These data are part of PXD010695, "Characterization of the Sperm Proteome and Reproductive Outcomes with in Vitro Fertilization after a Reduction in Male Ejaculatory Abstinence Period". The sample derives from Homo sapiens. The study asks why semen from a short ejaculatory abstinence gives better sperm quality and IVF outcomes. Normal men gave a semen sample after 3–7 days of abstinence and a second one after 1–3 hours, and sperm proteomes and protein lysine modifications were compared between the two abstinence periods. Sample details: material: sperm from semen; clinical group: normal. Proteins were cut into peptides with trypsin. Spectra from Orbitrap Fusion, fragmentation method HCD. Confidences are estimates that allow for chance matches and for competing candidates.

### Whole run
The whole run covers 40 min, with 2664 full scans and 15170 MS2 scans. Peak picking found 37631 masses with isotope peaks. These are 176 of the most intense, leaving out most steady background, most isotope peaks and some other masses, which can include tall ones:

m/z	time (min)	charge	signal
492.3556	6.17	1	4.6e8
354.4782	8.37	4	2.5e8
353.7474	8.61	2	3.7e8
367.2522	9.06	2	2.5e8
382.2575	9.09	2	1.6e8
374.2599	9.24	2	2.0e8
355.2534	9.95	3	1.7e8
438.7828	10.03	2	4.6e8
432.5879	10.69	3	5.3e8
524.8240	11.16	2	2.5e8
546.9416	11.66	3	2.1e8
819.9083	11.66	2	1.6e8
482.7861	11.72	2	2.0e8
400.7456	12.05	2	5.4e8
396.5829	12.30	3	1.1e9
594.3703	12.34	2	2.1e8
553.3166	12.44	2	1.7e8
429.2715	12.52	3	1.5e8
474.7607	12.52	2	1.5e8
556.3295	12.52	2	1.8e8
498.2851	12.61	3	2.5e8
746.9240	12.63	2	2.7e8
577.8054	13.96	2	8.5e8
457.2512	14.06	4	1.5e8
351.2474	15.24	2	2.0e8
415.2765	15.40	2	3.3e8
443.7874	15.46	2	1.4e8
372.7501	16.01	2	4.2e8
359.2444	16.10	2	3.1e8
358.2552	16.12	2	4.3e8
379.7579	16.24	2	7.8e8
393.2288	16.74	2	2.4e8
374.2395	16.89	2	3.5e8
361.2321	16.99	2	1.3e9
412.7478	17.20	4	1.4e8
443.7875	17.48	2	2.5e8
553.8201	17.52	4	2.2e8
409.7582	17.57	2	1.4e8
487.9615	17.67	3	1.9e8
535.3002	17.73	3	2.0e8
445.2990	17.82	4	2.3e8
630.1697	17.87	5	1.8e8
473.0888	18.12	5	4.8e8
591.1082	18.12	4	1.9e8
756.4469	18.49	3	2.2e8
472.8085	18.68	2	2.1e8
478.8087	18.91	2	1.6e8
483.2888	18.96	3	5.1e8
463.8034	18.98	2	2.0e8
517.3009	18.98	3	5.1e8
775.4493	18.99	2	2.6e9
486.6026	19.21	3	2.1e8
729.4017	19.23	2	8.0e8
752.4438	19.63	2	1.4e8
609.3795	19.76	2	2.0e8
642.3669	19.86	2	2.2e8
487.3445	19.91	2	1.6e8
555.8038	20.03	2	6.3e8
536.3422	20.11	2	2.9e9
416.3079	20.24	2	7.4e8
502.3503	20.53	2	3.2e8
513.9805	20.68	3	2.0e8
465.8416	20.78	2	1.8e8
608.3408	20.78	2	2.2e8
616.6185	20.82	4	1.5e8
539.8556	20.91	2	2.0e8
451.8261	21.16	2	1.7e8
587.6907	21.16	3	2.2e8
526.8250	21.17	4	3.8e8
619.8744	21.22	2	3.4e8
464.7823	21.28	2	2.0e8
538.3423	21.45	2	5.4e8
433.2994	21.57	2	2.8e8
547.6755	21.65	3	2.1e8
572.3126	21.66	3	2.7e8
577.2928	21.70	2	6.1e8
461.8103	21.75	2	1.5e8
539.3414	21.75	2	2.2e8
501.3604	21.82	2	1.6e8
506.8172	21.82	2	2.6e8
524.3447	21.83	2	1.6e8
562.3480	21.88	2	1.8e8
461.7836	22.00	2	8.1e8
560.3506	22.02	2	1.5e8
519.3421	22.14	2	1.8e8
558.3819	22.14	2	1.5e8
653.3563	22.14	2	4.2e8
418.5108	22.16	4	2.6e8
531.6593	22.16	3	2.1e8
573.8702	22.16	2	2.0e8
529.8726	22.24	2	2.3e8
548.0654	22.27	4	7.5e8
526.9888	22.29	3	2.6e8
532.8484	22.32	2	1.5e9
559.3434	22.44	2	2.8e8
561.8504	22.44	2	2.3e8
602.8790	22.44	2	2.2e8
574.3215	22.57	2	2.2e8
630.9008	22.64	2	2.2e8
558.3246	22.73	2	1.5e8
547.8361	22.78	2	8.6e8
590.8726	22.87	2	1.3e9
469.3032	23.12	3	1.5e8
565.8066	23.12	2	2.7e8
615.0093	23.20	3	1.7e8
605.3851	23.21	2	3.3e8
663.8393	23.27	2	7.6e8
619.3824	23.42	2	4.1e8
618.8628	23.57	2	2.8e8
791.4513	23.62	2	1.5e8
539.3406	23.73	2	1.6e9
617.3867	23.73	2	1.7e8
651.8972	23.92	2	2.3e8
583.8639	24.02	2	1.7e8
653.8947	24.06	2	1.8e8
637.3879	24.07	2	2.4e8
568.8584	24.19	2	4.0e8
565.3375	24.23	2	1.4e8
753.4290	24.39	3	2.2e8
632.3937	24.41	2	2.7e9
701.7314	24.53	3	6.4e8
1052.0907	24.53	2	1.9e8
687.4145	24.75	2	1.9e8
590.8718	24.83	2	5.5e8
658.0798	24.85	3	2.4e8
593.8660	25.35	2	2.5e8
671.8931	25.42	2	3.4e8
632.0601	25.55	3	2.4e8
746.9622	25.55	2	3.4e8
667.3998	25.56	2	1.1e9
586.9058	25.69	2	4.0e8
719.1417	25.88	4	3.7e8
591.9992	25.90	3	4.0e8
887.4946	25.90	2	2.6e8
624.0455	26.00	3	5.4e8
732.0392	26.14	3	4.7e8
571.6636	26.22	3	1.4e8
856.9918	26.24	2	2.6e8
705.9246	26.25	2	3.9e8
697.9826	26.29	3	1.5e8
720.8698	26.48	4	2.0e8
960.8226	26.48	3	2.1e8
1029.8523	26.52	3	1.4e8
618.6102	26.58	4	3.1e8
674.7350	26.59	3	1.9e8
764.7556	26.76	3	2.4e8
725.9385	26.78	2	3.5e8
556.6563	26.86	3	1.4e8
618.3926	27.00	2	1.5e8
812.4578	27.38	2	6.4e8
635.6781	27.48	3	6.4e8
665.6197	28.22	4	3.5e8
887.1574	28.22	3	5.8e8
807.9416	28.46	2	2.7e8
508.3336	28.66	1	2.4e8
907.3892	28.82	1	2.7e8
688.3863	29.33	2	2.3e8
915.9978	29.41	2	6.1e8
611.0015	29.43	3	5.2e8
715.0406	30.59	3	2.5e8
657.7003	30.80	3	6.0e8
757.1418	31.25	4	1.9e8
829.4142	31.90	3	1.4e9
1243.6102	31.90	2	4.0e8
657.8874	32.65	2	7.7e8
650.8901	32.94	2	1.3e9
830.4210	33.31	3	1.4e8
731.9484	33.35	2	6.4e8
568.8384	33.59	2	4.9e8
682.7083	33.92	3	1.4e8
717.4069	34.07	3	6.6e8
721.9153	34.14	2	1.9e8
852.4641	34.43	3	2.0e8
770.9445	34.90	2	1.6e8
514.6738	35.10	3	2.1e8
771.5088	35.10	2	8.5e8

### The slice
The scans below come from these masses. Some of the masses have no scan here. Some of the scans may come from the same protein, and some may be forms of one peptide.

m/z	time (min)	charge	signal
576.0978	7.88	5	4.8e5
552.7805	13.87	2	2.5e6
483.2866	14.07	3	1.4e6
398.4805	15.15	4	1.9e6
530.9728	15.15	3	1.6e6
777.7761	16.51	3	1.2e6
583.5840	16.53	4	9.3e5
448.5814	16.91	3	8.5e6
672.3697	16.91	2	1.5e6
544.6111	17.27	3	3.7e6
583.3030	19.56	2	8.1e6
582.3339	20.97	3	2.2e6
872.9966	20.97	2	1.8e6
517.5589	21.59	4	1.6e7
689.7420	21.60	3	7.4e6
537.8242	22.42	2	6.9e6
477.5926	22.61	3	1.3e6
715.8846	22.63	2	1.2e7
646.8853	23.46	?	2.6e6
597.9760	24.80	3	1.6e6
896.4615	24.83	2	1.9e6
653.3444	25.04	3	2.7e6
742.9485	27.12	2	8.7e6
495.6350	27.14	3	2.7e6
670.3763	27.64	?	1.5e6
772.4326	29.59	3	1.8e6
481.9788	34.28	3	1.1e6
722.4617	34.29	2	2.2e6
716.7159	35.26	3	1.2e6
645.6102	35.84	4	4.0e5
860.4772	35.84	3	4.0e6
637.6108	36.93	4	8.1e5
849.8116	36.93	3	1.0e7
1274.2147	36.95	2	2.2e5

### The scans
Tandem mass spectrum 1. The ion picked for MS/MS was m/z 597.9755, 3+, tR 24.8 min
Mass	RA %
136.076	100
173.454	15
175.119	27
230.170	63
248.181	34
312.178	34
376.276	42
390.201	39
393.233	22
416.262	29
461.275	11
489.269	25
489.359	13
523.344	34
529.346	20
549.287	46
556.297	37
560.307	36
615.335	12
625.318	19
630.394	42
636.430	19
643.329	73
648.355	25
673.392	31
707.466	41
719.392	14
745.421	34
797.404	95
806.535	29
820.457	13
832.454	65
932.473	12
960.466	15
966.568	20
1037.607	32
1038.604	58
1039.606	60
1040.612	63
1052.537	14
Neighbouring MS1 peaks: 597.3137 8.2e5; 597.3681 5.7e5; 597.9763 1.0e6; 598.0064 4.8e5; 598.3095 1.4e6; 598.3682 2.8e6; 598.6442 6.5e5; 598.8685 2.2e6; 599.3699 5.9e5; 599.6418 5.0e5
Hits:
1. [+229.1629]-YYSPGYSDTLLQR (99%)
From: Sperm-associated antigen 6 (SPAG6, O75602)
Assignments: 136.076 imm. Y | 175.119 y1 | 230.170 intact tag | 393.233 b1 | 416.262 y3 | 529.346 y4 | 556.297 b2 | 615.335 a3 | 625.318 b3-H2O | 630.394 y5 | 643.329 b3 | 745.421 y6 | 797.404 b5 | 832.454 y7 | 932.473 a6 | 960.466 b6 | 1052.537 y9

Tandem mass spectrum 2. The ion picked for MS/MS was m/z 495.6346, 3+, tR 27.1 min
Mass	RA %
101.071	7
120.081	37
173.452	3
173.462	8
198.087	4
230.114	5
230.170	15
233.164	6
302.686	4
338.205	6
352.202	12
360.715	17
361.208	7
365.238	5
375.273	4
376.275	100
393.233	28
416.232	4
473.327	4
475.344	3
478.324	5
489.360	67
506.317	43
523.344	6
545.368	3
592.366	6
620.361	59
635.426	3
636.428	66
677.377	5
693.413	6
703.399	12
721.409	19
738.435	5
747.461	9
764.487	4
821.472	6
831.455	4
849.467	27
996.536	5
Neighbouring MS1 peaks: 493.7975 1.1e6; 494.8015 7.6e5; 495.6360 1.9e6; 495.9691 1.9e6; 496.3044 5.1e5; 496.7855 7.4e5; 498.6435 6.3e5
Hits:
1. [+229.1629]-YLNTQFIK[+229.1629] (99%)
From: Cullin-2 (CUL2, Q13617)
Assignments: 101.071 imm. Q | 120.081 imm. F | 230.114 internal TQ | 230.170 intact tag | 365.238 a1 | 376.275 y1 | 393.233 b1 | 478.324 a2 | 489.360 y2 | 506.317 b2 | 592.366 a3 | 620.361 b3 | 636.428 y3 | 693.413 a4 | 703.399 b4-H2O | 721.409 b4 | 747.461 y4-NH3 | 764.487 y4 | 821.472 a5 | 831.455 b5-H2O | 849.467 b5 | 996.536 b6

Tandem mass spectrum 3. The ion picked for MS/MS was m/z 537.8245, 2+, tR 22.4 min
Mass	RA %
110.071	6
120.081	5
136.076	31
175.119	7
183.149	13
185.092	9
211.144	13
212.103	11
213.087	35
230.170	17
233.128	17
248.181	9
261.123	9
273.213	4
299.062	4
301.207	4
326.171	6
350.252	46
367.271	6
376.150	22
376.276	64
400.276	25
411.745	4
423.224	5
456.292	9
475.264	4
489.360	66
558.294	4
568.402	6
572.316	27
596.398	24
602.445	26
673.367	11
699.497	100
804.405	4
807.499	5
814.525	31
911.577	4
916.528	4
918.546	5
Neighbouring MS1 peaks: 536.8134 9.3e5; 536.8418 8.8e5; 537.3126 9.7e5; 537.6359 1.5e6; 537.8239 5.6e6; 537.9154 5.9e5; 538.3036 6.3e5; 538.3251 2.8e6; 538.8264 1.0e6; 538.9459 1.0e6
Hits:
1. [+42.0106]-M[+15.9949]SVPLLK[+229.1629] (98%)
From: Noelin (OLFM1, Q99784)
Assignments: 183.149 internal PL-CO | 211.144 internal PL | 213.087 b2-CH4SO | 230.170 intact tag | 350.252 y4++ | 376.150 b3 | 376.276 y1 | 489.360 y2 | 602.445 y3 | 699.497 y4

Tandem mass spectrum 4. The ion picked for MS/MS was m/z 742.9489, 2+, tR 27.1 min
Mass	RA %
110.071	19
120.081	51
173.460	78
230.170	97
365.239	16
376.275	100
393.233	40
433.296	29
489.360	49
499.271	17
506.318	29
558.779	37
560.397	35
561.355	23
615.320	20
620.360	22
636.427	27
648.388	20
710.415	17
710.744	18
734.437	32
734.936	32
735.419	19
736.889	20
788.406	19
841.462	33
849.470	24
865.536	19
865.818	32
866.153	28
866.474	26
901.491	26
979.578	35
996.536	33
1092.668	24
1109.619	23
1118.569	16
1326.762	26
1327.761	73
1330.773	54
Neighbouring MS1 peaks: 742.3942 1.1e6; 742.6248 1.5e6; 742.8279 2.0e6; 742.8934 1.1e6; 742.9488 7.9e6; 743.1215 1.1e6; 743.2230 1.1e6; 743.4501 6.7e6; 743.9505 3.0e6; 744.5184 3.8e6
Same neutral mass as scan 2, in a different charge state and at about the same time. The peaks in common include that scan's b1, b2, b3, b5, b6, y1, y2 and y3.
Hits:
1. [+229.1629]-YLNTQFIK[+229.1629] (99%)
From: Cullin-2 (CUL2, Q13617)
Assignments: 120.081 imm. F | 230.170 intact tag | 365.239 a1 | 376.275 y1 | 393.233 b1 | 489.360 y2 | 506.318 b2 | 620.360 b3 | 636.427 y3 | 734.437 precursor-NH3++ | 734.936 precursor-NH3++ M+1 | 849.470 b5 | 865.536 y5 | 979.578 y6 | 996.536 b6 | 1092.668 y7 | 1109.619 b7

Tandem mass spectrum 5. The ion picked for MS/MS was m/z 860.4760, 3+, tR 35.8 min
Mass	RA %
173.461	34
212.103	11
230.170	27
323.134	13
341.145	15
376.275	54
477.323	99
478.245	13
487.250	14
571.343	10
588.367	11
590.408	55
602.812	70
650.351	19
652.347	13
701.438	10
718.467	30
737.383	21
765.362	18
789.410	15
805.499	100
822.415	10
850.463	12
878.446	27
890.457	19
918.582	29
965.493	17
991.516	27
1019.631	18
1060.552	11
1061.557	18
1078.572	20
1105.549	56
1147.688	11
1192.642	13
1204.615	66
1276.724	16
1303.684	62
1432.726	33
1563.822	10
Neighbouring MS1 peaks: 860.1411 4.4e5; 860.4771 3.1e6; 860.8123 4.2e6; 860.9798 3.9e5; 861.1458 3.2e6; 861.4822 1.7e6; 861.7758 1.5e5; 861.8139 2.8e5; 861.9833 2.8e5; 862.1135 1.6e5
Hits:
1. [+229.1629]-VNQW[+31.9898]TTNVVEQTLSQLTK[+229.1629] (90%)
From: Dynein light chain Tctex-type 1 (DYNLT1, P63172)
Assignments: 230.170 intact tag | 376.275 y1 | 477.323 y2 | 571.343 b3 | 590.408 y3 | 701.438 y4-NH3 | 718.467 y4 | 789.410 b4 | 805.499 y5 | 890.457 b5 | 918.582 y6 | 1019.631 y7 | 1060.552 y16-NH3++ | 1105.549 b7 | 1147.688 y8 | 1204.615 b8 | 1276.724 y9 | 1303.684 b9 | 1432.726 b10

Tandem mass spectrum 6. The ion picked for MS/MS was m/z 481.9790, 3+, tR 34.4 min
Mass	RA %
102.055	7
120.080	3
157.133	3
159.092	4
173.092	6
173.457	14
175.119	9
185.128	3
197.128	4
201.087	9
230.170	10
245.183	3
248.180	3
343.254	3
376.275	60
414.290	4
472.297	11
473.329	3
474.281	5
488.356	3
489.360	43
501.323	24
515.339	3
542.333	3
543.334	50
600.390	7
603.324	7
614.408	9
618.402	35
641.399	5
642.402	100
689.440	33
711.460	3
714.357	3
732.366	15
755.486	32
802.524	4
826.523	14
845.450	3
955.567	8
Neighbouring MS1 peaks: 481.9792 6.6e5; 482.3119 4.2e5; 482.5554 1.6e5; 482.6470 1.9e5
Hits:
1. [+229.1629]-LEAVIAELK[+229.1629] (99%)
From: Thioredoxin domain-containing protein 2 (TXNDC2, Q86VQ3)
Assignments: 102.055 imm. E | 157.133 internal IA-CO | 173.092 internal EA-CO | 185.128 internal IA | 201.087 internal EA | 230.170 intact tag | 245.183 y2++ | 343.254 b1 | 376.275 y1 | 472.297 b2 | 489.360 y2 | 515.339 a3 | 542.333 y8-H2O++ | 543.334 b3 | 600.390 y3-H2O | 614.408 a4 | 618.402 y3 | 642.402 b4 | 689.440 y4 | 755.486 b5 | 802.524 y5 | 826.523 b6 | 955.567 b7
Apparently also in the isolation window: [+229.1629]-ALSPLEEWLR/3 at m/z 481.61, with 175.119 y1 | 414.290 b2 | 474.281 y3 | 501.323 b3 | 603.324 y4 | 711.460 b5 | 732.366 y5 | 845.450 y6

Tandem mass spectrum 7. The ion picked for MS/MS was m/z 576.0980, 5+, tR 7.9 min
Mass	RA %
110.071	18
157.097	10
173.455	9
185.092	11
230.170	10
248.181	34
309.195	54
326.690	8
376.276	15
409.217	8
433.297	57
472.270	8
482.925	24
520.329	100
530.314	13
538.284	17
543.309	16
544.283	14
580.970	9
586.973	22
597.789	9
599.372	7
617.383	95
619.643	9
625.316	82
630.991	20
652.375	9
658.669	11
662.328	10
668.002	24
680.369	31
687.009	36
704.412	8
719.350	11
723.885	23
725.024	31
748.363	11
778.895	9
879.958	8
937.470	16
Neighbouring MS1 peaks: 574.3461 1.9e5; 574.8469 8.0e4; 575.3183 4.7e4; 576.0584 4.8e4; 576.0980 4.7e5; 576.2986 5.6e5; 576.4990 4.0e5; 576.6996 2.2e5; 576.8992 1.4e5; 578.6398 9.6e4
Hits: unknown

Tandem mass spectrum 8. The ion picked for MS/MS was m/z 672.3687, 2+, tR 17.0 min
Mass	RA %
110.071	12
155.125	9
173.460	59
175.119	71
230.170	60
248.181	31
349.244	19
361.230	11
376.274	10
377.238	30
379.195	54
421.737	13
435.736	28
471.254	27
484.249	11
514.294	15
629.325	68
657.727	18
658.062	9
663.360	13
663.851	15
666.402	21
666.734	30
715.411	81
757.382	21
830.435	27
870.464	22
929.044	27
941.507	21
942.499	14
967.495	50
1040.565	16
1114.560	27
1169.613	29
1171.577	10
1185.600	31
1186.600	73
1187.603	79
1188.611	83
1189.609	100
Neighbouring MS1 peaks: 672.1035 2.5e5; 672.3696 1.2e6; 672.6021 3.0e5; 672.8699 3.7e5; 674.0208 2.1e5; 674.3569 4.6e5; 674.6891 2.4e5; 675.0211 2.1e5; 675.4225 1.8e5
Hits:
1. [+229.1629]-FHDQIAVER (99%)
From: Sperm flagellar protein 2 (SPEF2, Q9C093)
Assignments: 110.071 imm. H | 175.119 y1 | 230.170 intact tag | 349.244 a1 | 377.238 b1 | 379.195 b4++ | 435.736 b5++ | 471.254 b6++ | 484.249 y8++ | 514.294 b2 | 629.325 b3 | 663.360 precursor-H2O++ | 663.851 precursor-NH3++ | 715.411 y6 | 757.382 b4 | 830.435 y7 | 870.464 b5 | 941.507 b6 | 967.495 y8 | 1040.565 b7 | 1169.613 b8

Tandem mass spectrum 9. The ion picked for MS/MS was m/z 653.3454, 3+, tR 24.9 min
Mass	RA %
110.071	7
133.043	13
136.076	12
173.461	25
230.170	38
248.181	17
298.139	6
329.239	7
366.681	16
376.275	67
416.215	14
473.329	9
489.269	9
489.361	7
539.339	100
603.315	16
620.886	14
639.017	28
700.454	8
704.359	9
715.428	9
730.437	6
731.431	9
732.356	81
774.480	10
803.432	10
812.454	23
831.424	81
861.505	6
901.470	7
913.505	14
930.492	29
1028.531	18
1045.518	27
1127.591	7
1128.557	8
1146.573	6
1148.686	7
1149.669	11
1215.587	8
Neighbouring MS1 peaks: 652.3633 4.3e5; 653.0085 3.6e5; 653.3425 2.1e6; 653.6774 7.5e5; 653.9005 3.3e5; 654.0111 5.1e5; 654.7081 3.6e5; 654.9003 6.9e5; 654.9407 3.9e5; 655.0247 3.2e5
Hits:
1. [+229.1629]-VC[+57.0215]NEVVDTC[+57.0215]LYK[+229.1629] (99%)
From: Protein phosphatase 1A (PPM1A, P35813)
Assignments: 133.043 imm. C(cam) | 136.076 imm. Y | 230.170 intact tag | 329.239 b1 | 376.275 y1 | 489.269 b2 | 539.339 y2 | 603.315 b3 | 704.359 a4 | 732.356 b4 | 803.432 a5 | 812.454 y4 | 831.424 b5 | 913.505 y5 | 930.492 b6 | 1028.531 y6 | 1045.518 b7 | 1127.591 y7 | 1128.557 b8-H2O | 1146.573 b8

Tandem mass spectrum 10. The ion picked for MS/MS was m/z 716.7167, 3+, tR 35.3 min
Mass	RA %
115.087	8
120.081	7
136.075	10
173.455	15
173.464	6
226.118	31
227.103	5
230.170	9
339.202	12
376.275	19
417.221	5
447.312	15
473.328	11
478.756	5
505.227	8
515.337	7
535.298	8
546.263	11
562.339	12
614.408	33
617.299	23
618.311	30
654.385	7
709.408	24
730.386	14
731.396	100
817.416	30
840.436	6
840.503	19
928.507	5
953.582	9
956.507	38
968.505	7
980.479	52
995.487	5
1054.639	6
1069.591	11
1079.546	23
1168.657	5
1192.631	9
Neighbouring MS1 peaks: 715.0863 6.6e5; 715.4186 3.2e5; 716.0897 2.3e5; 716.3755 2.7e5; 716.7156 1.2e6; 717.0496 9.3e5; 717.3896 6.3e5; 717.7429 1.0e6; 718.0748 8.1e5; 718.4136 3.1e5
Hits:
1. [+229.1629]-C[+57.0215]DILPQLVYSLAEQNR (99%)
From: Sperm-associated antigen 6 (SPAG6, O75602)
Assignments: 136.075 imm. Y | 226.118 internal PQ | 230.170 intact tag | 339.202 internal LPQ | 417.221 y3 | 505.227 b2 | 546.263 y4 | 617.299 y5 | 618.311 b3 | 730.386 y6 | 731.396 b4 | 817.416 y7 | 928.507 a6 | 956.507 b6 | 980.479 y8 | 1069.591 b7 | 1079.546 y9 | 1168.657 b8 | 1192.631 y10
Apparently also in the isolation window: [+229.1629]-ALTVPELTQQMFDAK[+229.1629]/3 at m/z 717.40, with 376.275 y1 | 447.312 y2 | 515.337 b3 | 562.339 y3 | 614.408 b4 | 709.408 y4 | 840.503 b6 | 953.582 b7 | 968.505 y6 | 1054.639 b8

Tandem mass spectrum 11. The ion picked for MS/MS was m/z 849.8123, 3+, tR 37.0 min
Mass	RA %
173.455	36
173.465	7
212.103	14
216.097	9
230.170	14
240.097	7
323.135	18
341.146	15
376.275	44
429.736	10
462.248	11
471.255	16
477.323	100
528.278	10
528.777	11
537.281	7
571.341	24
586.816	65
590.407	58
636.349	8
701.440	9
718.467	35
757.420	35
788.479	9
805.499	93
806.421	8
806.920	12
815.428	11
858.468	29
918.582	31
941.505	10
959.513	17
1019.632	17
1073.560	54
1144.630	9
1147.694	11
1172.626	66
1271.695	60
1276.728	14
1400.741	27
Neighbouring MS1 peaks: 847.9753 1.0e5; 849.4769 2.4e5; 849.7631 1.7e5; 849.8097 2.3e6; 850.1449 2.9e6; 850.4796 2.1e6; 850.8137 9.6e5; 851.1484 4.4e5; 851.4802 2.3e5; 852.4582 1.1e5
Compared with scan 5, the neutral mass is about 31.99 Da lighter. Shared peaks include scan 5's y2, y3, y4, y5, y6, y7, y8 and y9. Moved by the same mass: that scan's b4 to 757.420, b5 to 858.468, b7 to 1073.560, b8 to 1172.626, b9 to 1271.695.
Hits:
1. [+229.1629]-VNQWTTNVVEQTLSQLTK[+229.1629] (99%)
From: Dynein light chain Tctex-type 1 (DYNLT1, P63172)
Assignments: 216.097 internal TN | 230.170 intact tag | 376.275 y1 | 477.323 y2 | 571.341 b3 | 590.407 y3 | 701.440 y4-NH3 | 718.467 y4 | 757.420 b4 | 788.479 y5-NH3 | 805.499 y5 | 858.468 b5 | 918.582 y6 | 941.505 b6-H2O | 959.513 b6 | 1019.632 y7 | 1073.560 b7 | 1144.630 a8 | 1147.694 y8 | 1172.626 b8 | 1271.695 b9 | 1276.728 y9 | 1400.741 b10

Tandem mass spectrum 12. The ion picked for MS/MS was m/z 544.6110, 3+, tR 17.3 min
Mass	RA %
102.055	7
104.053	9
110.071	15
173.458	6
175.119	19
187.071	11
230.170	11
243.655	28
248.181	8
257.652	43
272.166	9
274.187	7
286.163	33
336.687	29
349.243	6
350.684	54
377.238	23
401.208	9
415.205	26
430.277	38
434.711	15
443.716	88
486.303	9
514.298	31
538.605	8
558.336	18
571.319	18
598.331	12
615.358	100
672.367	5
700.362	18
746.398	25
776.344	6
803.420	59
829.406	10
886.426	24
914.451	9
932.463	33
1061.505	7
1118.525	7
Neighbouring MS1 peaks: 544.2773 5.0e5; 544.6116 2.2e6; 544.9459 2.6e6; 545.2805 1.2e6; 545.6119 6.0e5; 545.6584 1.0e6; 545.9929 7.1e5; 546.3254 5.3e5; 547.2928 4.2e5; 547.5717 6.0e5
Hits:
1. [+229.1629]-FHGEEGMGQGVVR (99%)
From: E3 ubiquitin-protein ligase HACE1 (HACE1, Q8IYU2)
Assignments: 102.055 imm. E | 104.053 imm. M | 110.071 imm. H | 175.119 y1 | 187.071 internal GE | 230.170 intact tag | 257.652 b2++ | 274.187 y2 | 286.163 b3++ | 349.243 a1 | 350.684 b4++ | 377.238 b1 | 415.205 b5++ | 430.277 y4 | 434.711 b6-H2O++ | 443.716 b6++ | 486.303 a2 | 514.298 b2 | 538.605 precursor-H2O+++ | 558.336 y5 | 571.319 b3 | 598.331 y6-NH3 | 615.358 y6 | 672.367 a4 | 700.362 b4 | 746.398 y7 | 803.420 y8 | 829.406 b5 | 886.426 b6 | 914.451 y9-H2O | 932.463 y9 | 1061.505 y10 | 1118.525 y11

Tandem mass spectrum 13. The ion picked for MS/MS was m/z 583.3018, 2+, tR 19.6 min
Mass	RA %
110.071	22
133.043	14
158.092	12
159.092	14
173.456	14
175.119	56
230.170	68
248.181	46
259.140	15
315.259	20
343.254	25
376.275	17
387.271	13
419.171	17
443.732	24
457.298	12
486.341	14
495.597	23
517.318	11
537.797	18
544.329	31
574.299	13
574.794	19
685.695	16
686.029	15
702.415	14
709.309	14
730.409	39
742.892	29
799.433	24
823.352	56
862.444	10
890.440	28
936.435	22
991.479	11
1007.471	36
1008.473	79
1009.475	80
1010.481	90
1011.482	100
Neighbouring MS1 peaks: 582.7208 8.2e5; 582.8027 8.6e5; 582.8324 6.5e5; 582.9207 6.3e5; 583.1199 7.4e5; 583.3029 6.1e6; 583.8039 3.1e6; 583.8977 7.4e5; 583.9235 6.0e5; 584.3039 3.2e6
Hits:
1. [+229.1629]-INSWC[+57.0215]TR (99%)
From: Dynein regulatory complex subunit 3 (DRC3, Q9H069)
Assignments: 133.043 imm. C(cam) | 158.092 y1-NH3 | 159.092 imm. W | 175.119 y1 | 230.170 intact tag | 259.140 y2-NH3 | 315.259 a1 | 343.254 b1 | 419.171 y3-NH3 | 457.298 b2 | 544.329 b3 | 574.299 precursor-H2O++ | 574.794 precursor-NH3++ | 702.415 a4 | 709.309 y5 | 730.409 b4 | 823.352 y6 | 862.444 a5 | 890.440 b5 | 991.479 b6

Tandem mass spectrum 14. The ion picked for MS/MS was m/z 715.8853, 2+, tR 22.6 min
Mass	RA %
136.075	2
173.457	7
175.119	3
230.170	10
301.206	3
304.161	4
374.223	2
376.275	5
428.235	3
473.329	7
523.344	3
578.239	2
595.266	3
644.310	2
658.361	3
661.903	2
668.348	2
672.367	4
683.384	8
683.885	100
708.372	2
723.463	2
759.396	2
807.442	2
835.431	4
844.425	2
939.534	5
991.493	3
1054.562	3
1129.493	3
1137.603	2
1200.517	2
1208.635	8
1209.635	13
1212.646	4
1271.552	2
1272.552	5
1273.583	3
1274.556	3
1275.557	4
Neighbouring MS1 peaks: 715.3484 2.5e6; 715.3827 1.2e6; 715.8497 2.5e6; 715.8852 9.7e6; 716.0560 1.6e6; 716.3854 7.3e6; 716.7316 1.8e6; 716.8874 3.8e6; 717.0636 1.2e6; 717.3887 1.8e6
Hits:
1. [+229.1629]-M[+15.9949]DSESLFK[+229.1629] (90%)
From: Mannose-1-phosphate guanylyltransferase regulatory subunit alpha (GMPPA, Q96IJ6)
Assignments: 230.170 intact tag | 376.275 y1 | 428.235 b2-CH4SO | 523.344 y2 | 644.310 b4-CH4SO | 683.885 precursor-CH4SO++ | 723.463 y4 | 844.425 b6-CH4SO | 939.534 y6 | 991.493 b7-CH4SO | 1054.562 y7
Apparently also in the isolation window: [+229.1629]-AWNAYPYC[+57.0215]R/2 at m/z 715.35, with 175.119 y1 | 595.266 y4 | 672.367 b4 | 835.431 b5 | 1129.493 y8

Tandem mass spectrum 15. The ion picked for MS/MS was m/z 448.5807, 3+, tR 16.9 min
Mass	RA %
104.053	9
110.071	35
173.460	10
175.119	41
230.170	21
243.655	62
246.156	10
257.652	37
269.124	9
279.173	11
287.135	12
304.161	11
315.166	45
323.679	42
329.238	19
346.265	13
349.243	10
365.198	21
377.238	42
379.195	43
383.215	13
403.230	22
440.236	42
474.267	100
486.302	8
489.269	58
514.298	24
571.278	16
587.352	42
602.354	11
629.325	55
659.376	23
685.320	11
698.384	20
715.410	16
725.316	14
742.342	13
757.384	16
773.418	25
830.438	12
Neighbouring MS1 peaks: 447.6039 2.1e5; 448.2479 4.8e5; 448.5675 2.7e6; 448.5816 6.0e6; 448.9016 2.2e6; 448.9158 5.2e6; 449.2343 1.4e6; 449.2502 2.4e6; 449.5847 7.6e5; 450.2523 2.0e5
Same neutral mass as scan 8, in a different charge state and at about the same time. Shared peaks include scan 8's b1, b2, b3, b4, b4++, y1, y6 and y7.
Hits:
1. [+229.1629]-FHDQIAVER (99%)
From: Sperm flagellar protein 2 (SPEF2, Q9C093)
Assignments: 110.071 imm. H | 175.119 y1 | 230.170 intact tag | 257.652 b2++ | 287.135 y2-NH3 | 304.161 y2 | 315.166 b3++ | 349.243 a1 | 377.238 b1 | 379.195 b4++ | 403.230 y3 | 474.267 y4 | 486.302 a2 | 514.298 b2 | 587.352 y5 | 629.325 b3 | 698.384 y6-NH3 | 715.410 y6 | 757.384 b4 | 830.438 y7
Apparently also in the isolation window: [+229.1629]-VC[+57.0215]LGNMGHAR/3 at m/z 448.57, with 246.156 y2 | 383.215 y3 | 440.236 y4 | 489.269 b2 | 571.278 y5 | 602.354 b3 | 659.376 b4 | 685.320 y6 | 742.342 y7 | 773.418 b5

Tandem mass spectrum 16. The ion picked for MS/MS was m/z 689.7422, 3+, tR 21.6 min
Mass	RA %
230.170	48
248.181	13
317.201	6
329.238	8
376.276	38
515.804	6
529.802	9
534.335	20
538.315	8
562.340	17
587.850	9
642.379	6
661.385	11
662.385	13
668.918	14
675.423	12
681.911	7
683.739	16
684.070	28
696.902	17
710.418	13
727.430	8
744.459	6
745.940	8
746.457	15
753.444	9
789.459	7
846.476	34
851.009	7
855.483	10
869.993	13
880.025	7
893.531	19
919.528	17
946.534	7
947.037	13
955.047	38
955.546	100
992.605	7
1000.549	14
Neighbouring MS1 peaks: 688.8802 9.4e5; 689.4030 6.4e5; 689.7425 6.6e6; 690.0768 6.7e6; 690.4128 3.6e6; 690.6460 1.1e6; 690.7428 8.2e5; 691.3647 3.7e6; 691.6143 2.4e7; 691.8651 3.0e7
Hits:
1. [+229.1629]-SLGTRPPHVFAIADK[+229.1629] (99%)
From: Unconventional myosin-VI (MYO6, Q9UM54)
Assignments: 230.170 intact tag | 317.201 b1 | 376.276 y1 | 529.802 b8-NH3++ | 538.315 b8++ | 562.340 y3 | 587.850 b9++ | 661.385 b10++ | 662.385 y10++ | 675.423 y4 | 683.739 precursor-H2O+++ | 684.070 precursor-NH3+++ | 696.902 b11++ | 727.430 b5-NH3 | 744.459 b5 | 746.457 y5 | 753.444 b12++ | 846.476 b14++ | 893.531 y6 | 992.605 y7

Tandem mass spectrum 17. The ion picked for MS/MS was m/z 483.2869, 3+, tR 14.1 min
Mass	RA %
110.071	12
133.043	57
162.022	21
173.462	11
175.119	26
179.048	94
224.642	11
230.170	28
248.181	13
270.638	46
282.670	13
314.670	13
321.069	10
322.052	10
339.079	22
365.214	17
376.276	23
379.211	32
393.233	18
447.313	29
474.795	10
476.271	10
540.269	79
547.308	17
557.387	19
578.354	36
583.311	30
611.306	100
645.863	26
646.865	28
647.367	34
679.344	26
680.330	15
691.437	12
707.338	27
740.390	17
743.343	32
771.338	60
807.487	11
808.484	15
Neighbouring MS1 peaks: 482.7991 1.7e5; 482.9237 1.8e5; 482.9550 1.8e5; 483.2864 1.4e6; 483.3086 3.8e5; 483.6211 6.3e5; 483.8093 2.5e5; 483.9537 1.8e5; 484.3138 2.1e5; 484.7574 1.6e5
Hits:
1. [+229.1629]-RQNEIMAK[+229.1629] (90%)
From: Sperm flagellar protein 2 (SPEF2, Q9C093)
Assignments: 230.170 intact tag | 376.276 y1 | 379.211 b4++ | 447.313 y2 | 578.354 y3 | 691.437 y4 | 740.390 b4-NH3

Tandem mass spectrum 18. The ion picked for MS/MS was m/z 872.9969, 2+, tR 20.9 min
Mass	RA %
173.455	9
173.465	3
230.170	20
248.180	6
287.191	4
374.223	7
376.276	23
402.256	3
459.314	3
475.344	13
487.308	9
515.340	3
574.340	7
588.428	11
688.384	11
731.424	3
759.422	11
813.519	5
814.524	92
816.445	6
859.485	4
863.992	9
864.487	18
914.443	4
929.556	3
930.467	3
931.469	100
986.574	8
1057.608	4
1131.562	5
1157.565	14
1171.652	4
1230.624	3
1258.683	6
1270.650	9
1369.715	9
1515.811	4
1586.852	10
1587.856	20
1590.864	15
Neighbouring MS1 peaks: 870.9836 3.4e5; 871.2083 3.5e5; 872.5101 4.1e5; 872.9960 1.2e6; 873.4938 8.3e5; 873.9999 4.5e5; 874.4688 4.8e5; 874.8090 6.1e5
Hits:
1. [+229.1629]-GSLSNAGDPEIVK[+229.1629] (99%)
From: Nardilysin (NRDC, O43847)
Assignments: 230.170 intact tag | 287.191 b1 | 374.223 b2 | 376.276 y1 | 459.314 a3 | 475.344 y2 | 487.308 b3 | 574.340 b4 | 588.428 y3 | 688.384 b5 | 731.424 a6 | 759.422 b6 | 814.524 y5 | 816.445 b7 | 863.992 precursor-H2O++ | 864.487 precursor-NH3++ | 914.443 b8-NH3 | 929.556 y6 | 931.469 b8 | 986.574 y7 | 1057.608 y8 | 1157.565 b10 | 1171.652 y9 | 1258.683 y10 | 1270.650 b11 | 1369.715 b12

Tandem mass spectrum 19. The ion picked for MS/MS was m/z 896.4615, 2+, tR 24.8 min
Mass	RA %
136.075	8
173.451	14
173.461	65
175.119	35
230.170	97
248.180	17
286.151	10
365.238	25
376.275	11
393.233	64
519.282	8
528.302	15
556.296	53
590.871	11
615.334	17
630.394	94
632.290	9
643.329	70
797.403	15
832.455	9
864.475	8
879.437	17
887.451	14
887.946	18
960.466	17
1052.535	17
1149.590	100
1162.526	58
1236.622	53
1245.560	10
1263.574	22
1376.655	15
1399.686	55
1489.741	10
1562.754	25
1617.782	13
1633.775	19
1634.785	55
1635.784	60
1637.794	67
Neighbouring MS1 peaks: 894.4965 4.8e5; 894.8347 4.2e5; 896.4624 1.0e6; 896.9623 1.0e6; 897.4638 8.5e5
The same neutral mass as scan 1, in a different charge state and at about the same time. The peaks in common include scan 1's b2, b3, b5, b6, y1, y5, y7 and y9.
Hits:
1. [+229.1629]-YYSPGYSDTLLQR (99%)
From: Sperm-associated antigen 6 (SPAG6, O75602)
Assignments: 136.075 imm. Y | 175.119 y1 | 230.170 intact tag | 286.151 y2-NH3 | 365.238 a1 | 393.233 b1 | 528.302 a2 | 556.296 b2 | 615.334 a3 | 630.394 y5 | 643.329 b3 | 797.403 b5 | 832.455 y7 | 887.451 precursor-H2O++ | 887.946 precursor-NH3++ | 960.466 b6 | 1052.535 y9 | 1149.590 y10 | 1162.526 b8 | 1236.622 y11 | 1245.560 b9-H2O | 1263.574 b9 | 1376.655 b10 | 1399.686 y12 | 1489.741 b11

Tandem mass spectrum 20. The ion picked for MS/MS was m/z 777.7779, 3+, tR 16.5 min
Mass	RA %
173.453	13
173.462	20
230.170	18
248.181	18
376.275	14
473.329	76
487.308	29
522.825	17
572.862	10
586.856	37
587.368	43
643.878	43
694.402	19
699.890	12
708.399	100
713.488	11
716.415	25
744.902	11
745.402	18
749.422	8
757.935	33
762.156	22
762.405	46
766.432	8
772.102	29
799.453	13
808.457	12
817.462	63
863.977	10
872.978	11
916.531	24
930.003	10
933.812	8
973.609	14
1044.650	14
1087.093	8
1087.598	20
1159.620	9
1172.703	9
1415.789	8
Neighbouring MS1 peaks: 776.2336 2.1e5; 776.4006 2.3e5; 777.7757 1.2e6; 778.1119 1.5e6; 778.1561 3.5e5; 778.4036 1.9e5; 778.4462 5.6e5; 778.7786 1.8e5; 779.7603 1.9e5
Hits:
1. [+229.1629]-K[+229.1629]SAVEAQNEVTENPK[+229.1629] (99%)
From: Leucine-rich repeat flightless-interacting protein 1 (LRRFIP1, Q32MZ4)
Assignments: 230.170 intact tag | 376.275 y1 | 473.329 y2 | 487.308 b5++ | 522.825 b6++ | 586.856 b7++ | 587.368 y3 | 643.878 b8++ | 699.890 b9-NH3++ | 708.399 b9++ | 716.415 y4 | 749.422 b10-NH3++ | 757.935 b10++ | 772.102 precursor-NH3+++ | 799.453 y5-H2O | 808.457 b11++ | 817.462 y5 | 863.977 b12-H2O++ | 872.978 b12++ | 916.531 y6 | 930.003 b13++ | 973.609 b5 | 1044.650 b6 | 1159.620 y8 | 1172.703 b7 | 1415.789 b9

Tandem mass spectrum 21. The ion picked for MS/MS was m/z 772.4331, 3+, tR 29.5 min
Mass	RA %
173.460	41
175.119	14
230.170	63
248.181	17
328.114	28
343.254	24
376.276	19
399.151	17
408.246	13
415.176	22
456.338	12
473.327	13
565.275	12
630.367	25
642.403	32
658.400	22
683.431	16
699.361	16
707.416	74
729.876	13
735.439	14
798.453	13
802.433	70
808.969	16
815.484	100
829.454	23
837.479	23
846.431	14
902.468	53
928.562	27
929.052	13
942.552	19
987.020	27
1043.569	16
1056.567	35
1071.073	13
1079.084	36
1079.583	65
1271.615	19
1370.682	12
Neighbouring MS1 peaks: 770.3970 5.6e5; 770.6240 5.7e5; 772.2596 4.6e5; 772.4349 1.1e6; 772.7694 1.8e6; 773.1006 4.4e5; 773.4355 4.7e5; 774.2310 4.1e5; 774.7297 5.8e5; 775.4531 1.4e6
Hits:
1. [+229.1629]-ILSDEDK[+229.1629]PLFGPLPC[+57.0215]R (99%)
From: E3 ubiquitin-protein ligase UBR2 (UBR2, Q8IWV8)
Assignments: 175.119 y1 | 230.170 intact tag | 343.254 b1 | 415.176 y3-NH3 | 456.338 b2 | 630.367 b7++ | 658.400 b4 | 683.431 internal DK[+229.1629]PL | 699.361 y6 | 707.416 y10++ | 735.439 b9++ | 808.969 b10++ | 829.454 y12++ | 837.479 b11++ | 846.431 y7 | 902.468 b6 | 942.552 b13++ | 987.020 y15++ | 1056.567 y9

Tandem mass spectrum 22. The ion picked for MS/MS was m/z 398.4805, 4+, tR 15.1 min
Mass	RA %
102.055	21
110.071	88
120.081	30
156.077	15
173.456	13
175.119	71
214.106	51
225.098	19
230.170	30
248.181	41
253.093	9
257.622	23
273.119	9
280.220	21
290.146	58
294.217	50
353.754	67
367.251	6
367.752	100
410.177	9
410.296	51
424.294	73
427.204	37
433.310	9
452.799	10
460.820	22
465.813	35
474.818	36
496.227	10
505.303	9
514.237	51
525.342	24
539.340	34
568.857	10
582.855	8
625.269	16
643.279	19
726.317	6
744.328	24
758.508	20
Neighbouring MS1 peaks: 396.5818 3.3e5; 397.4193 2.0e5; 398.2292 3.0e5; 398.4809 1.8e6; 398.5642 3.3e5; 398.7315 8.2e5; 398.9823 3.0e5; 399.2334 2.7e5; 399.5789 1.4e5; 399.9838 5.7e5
Hits:
1. [+229.1629]-K[+229.1629]FLTESHDR (99%)
From: Serine protease HTRA1 (HTRA1, Q92743)
Assignments: 102.055 imm. E | 110.071 imm. H | 120.081 imm. F | 175.119 y1 | 214.106 y3++ | 225.098 internal SH | 230.170 intact tag | 253.093 internal HD | 257.622 y4++ | 273.119 y2-NH3 | 290.146 y2 | 294.217 b1++ | 367.752 b2++ | 410.177 y3-NH3 | 424.294 b3++ | 427.204 y3 | 465.813 b4-H2O++ | 474.818 b4++ | 496.227 y4-H2O | 514.237 y4 | 539.340 b5++ | 582.855 b6++ | 625.269 y5-H2O | 643.279 y5 | 726.317 y6-H2O | 744.328 y6

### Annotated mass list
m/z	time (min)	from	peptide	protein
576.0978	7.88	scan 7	unlabelled	-
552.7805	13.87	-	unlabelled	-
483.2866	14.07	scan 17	[+229.1629]-RQNEIMAK[+229.1629]	SPEF2
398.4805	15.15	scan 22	[+229.1629]-K[+229.1629]FLTESHDR	HTRA1
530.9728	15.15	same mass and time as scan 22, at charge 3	[+229.1629]-K[+229.1629]FLTESHDR	HTRA1
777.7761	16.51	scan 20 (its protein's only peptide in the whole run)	[+229.1629]-K[+229.1629]SAVEAQNEVTENPK[+229.1629]	LRRFIP1 (rests on one peptide)
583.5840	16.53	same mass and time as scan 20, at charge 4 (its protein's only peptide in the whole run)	[+229.1629]-K[+229.1629]SAVEAQNEVTENPK[+229.1629]	LRRFIP1 (rests on one peptide)
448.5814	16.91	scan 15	[+229.1629]-FHDQIAVER	SPEF2
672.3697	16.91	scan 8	[+229.1629]-FHDQIAVER	SPEF2
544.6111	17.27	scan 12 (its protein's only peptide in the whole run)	[+229.1629]-FHGEEGMGQGVVR	HACE1 (rests on one peptide)
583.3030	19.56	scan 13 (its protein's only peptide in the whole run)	[+229.1629]-INSWC[+57.0215]TR	DRC3 (rests on one peptide)
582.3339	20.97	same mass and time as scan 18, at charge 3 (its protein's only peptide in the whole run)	[+229.1629]-GSLSNAGDPEIVK[+229.1629]	NRDC (rests on one peptide)
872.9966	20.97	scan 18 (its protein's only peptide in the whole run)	[+229.1629]-GSLSNAGDPEIVK[+229.1629]	NRDC (rests on one peptide)
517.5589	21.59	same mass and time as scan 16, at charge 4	[+229.1629]-SLGTRPPHVFAIADK[+229.1629]	MYO6
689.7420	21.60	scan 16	[+229.1629]-SLGTRPPHVFAIADK[+229.1629]	MYO6
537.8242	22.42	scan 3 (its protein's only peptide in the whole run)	[+42.0106]-M[+15.9949]SVPLLK[+229.1629]	OLFM1 (rests on one peptide)
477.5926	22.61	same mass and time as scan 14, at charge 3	[+229.1629]-M[+15.9949]DSESLFK[+229.1629]	GMPPA
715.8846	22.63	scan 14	[+229.1629]-M[+15.9949]DSESLFK[+229.1629]	GMPPA
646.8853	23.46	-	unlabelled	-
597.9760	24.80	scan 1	[+229.1629]-YYSPGYSDTLLQR	SPAG6
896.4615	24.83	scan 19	[+229.1629]-YYSPGYSDTLLQR	SPAG6
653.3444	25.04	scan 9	[+229.1629]-VC[+57.0215]NEVVDTC[+57.0215]LYK[+229.1629]	PPM1A
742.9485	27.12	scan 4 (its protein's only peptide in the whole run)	[+229.1629]-YLNTQFIK[+229.1629]	CUL2 (rests on one peptide)
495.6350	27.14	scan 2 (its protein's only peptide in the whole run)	[+229.1629]-YLNTQFIK[+229.1629]	CUL2 (rests on one peptide)
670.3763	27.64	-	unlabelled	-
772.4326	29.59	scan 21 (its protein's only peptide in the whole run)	[+229.1629]-ILSDEDK[+229.1629]PLFGPLPC[+57.0215]R	UBR2 (rests on one peptide)
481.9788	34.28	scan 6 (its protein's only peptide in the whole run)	[+229.1629]-LEAVIAELK[+229.1629]	TXNDC2 (rests on one peptide)
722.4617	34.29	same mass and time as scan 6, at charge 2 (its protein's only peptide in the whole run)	[+229.1629]-LEAVIAELK[+229.1629]	TXNDC2 (rests on one peptide)
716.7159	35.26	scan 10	[+229.1629]-C[+57.0215]DILPQLVYSLAEQNR	SPAG6
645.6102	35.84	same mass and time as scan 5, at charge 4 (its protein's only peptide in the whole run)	[+229.1629]-VNQW[+31.9898]TTNVVEQTLSQLTK[+229.1629]	DYNLT1 (rests on one peptide)
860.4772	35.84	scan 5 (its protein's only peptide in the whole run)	[+229.1629]-VNQW[+31.9898]TTNVVEQTLSQLTK[+229.1629]	DYNLT1 (rests on one peptide)
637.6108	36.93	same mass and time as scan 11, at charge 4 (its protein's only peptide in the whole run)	[+229.1629]-VNQWTTNVVEQTLSQLTK[+229.1629]	DYNLT1 (rests on one peptide)
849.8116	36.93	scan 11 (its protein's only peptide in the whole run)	[+229.1629]-VNQWTTNVVEQTLSQLTK[+229.1629]	DYNLT1 (rests on one peptide)
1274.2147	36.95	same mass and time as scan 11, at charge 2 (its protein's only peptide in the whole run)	[+229.1629]-VNQWTTNVVEQTLSQLTK[+229.1629]	DYNLT1 (rests on one peptide)

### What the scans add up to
- Scans 1, 10 and 19: 2 peptides of Sperm-associated antigen 6 (SPAG6, O75602). These scans cover residues 82-97 and 488-500 of its 509 residues.
- Scans 8, 15 and 17: 2 peptides of Sperm flagellar protein 2 (SPEF2, Q9C093). These scans cover residues 202-209 and 409-417 of its 1822 residues.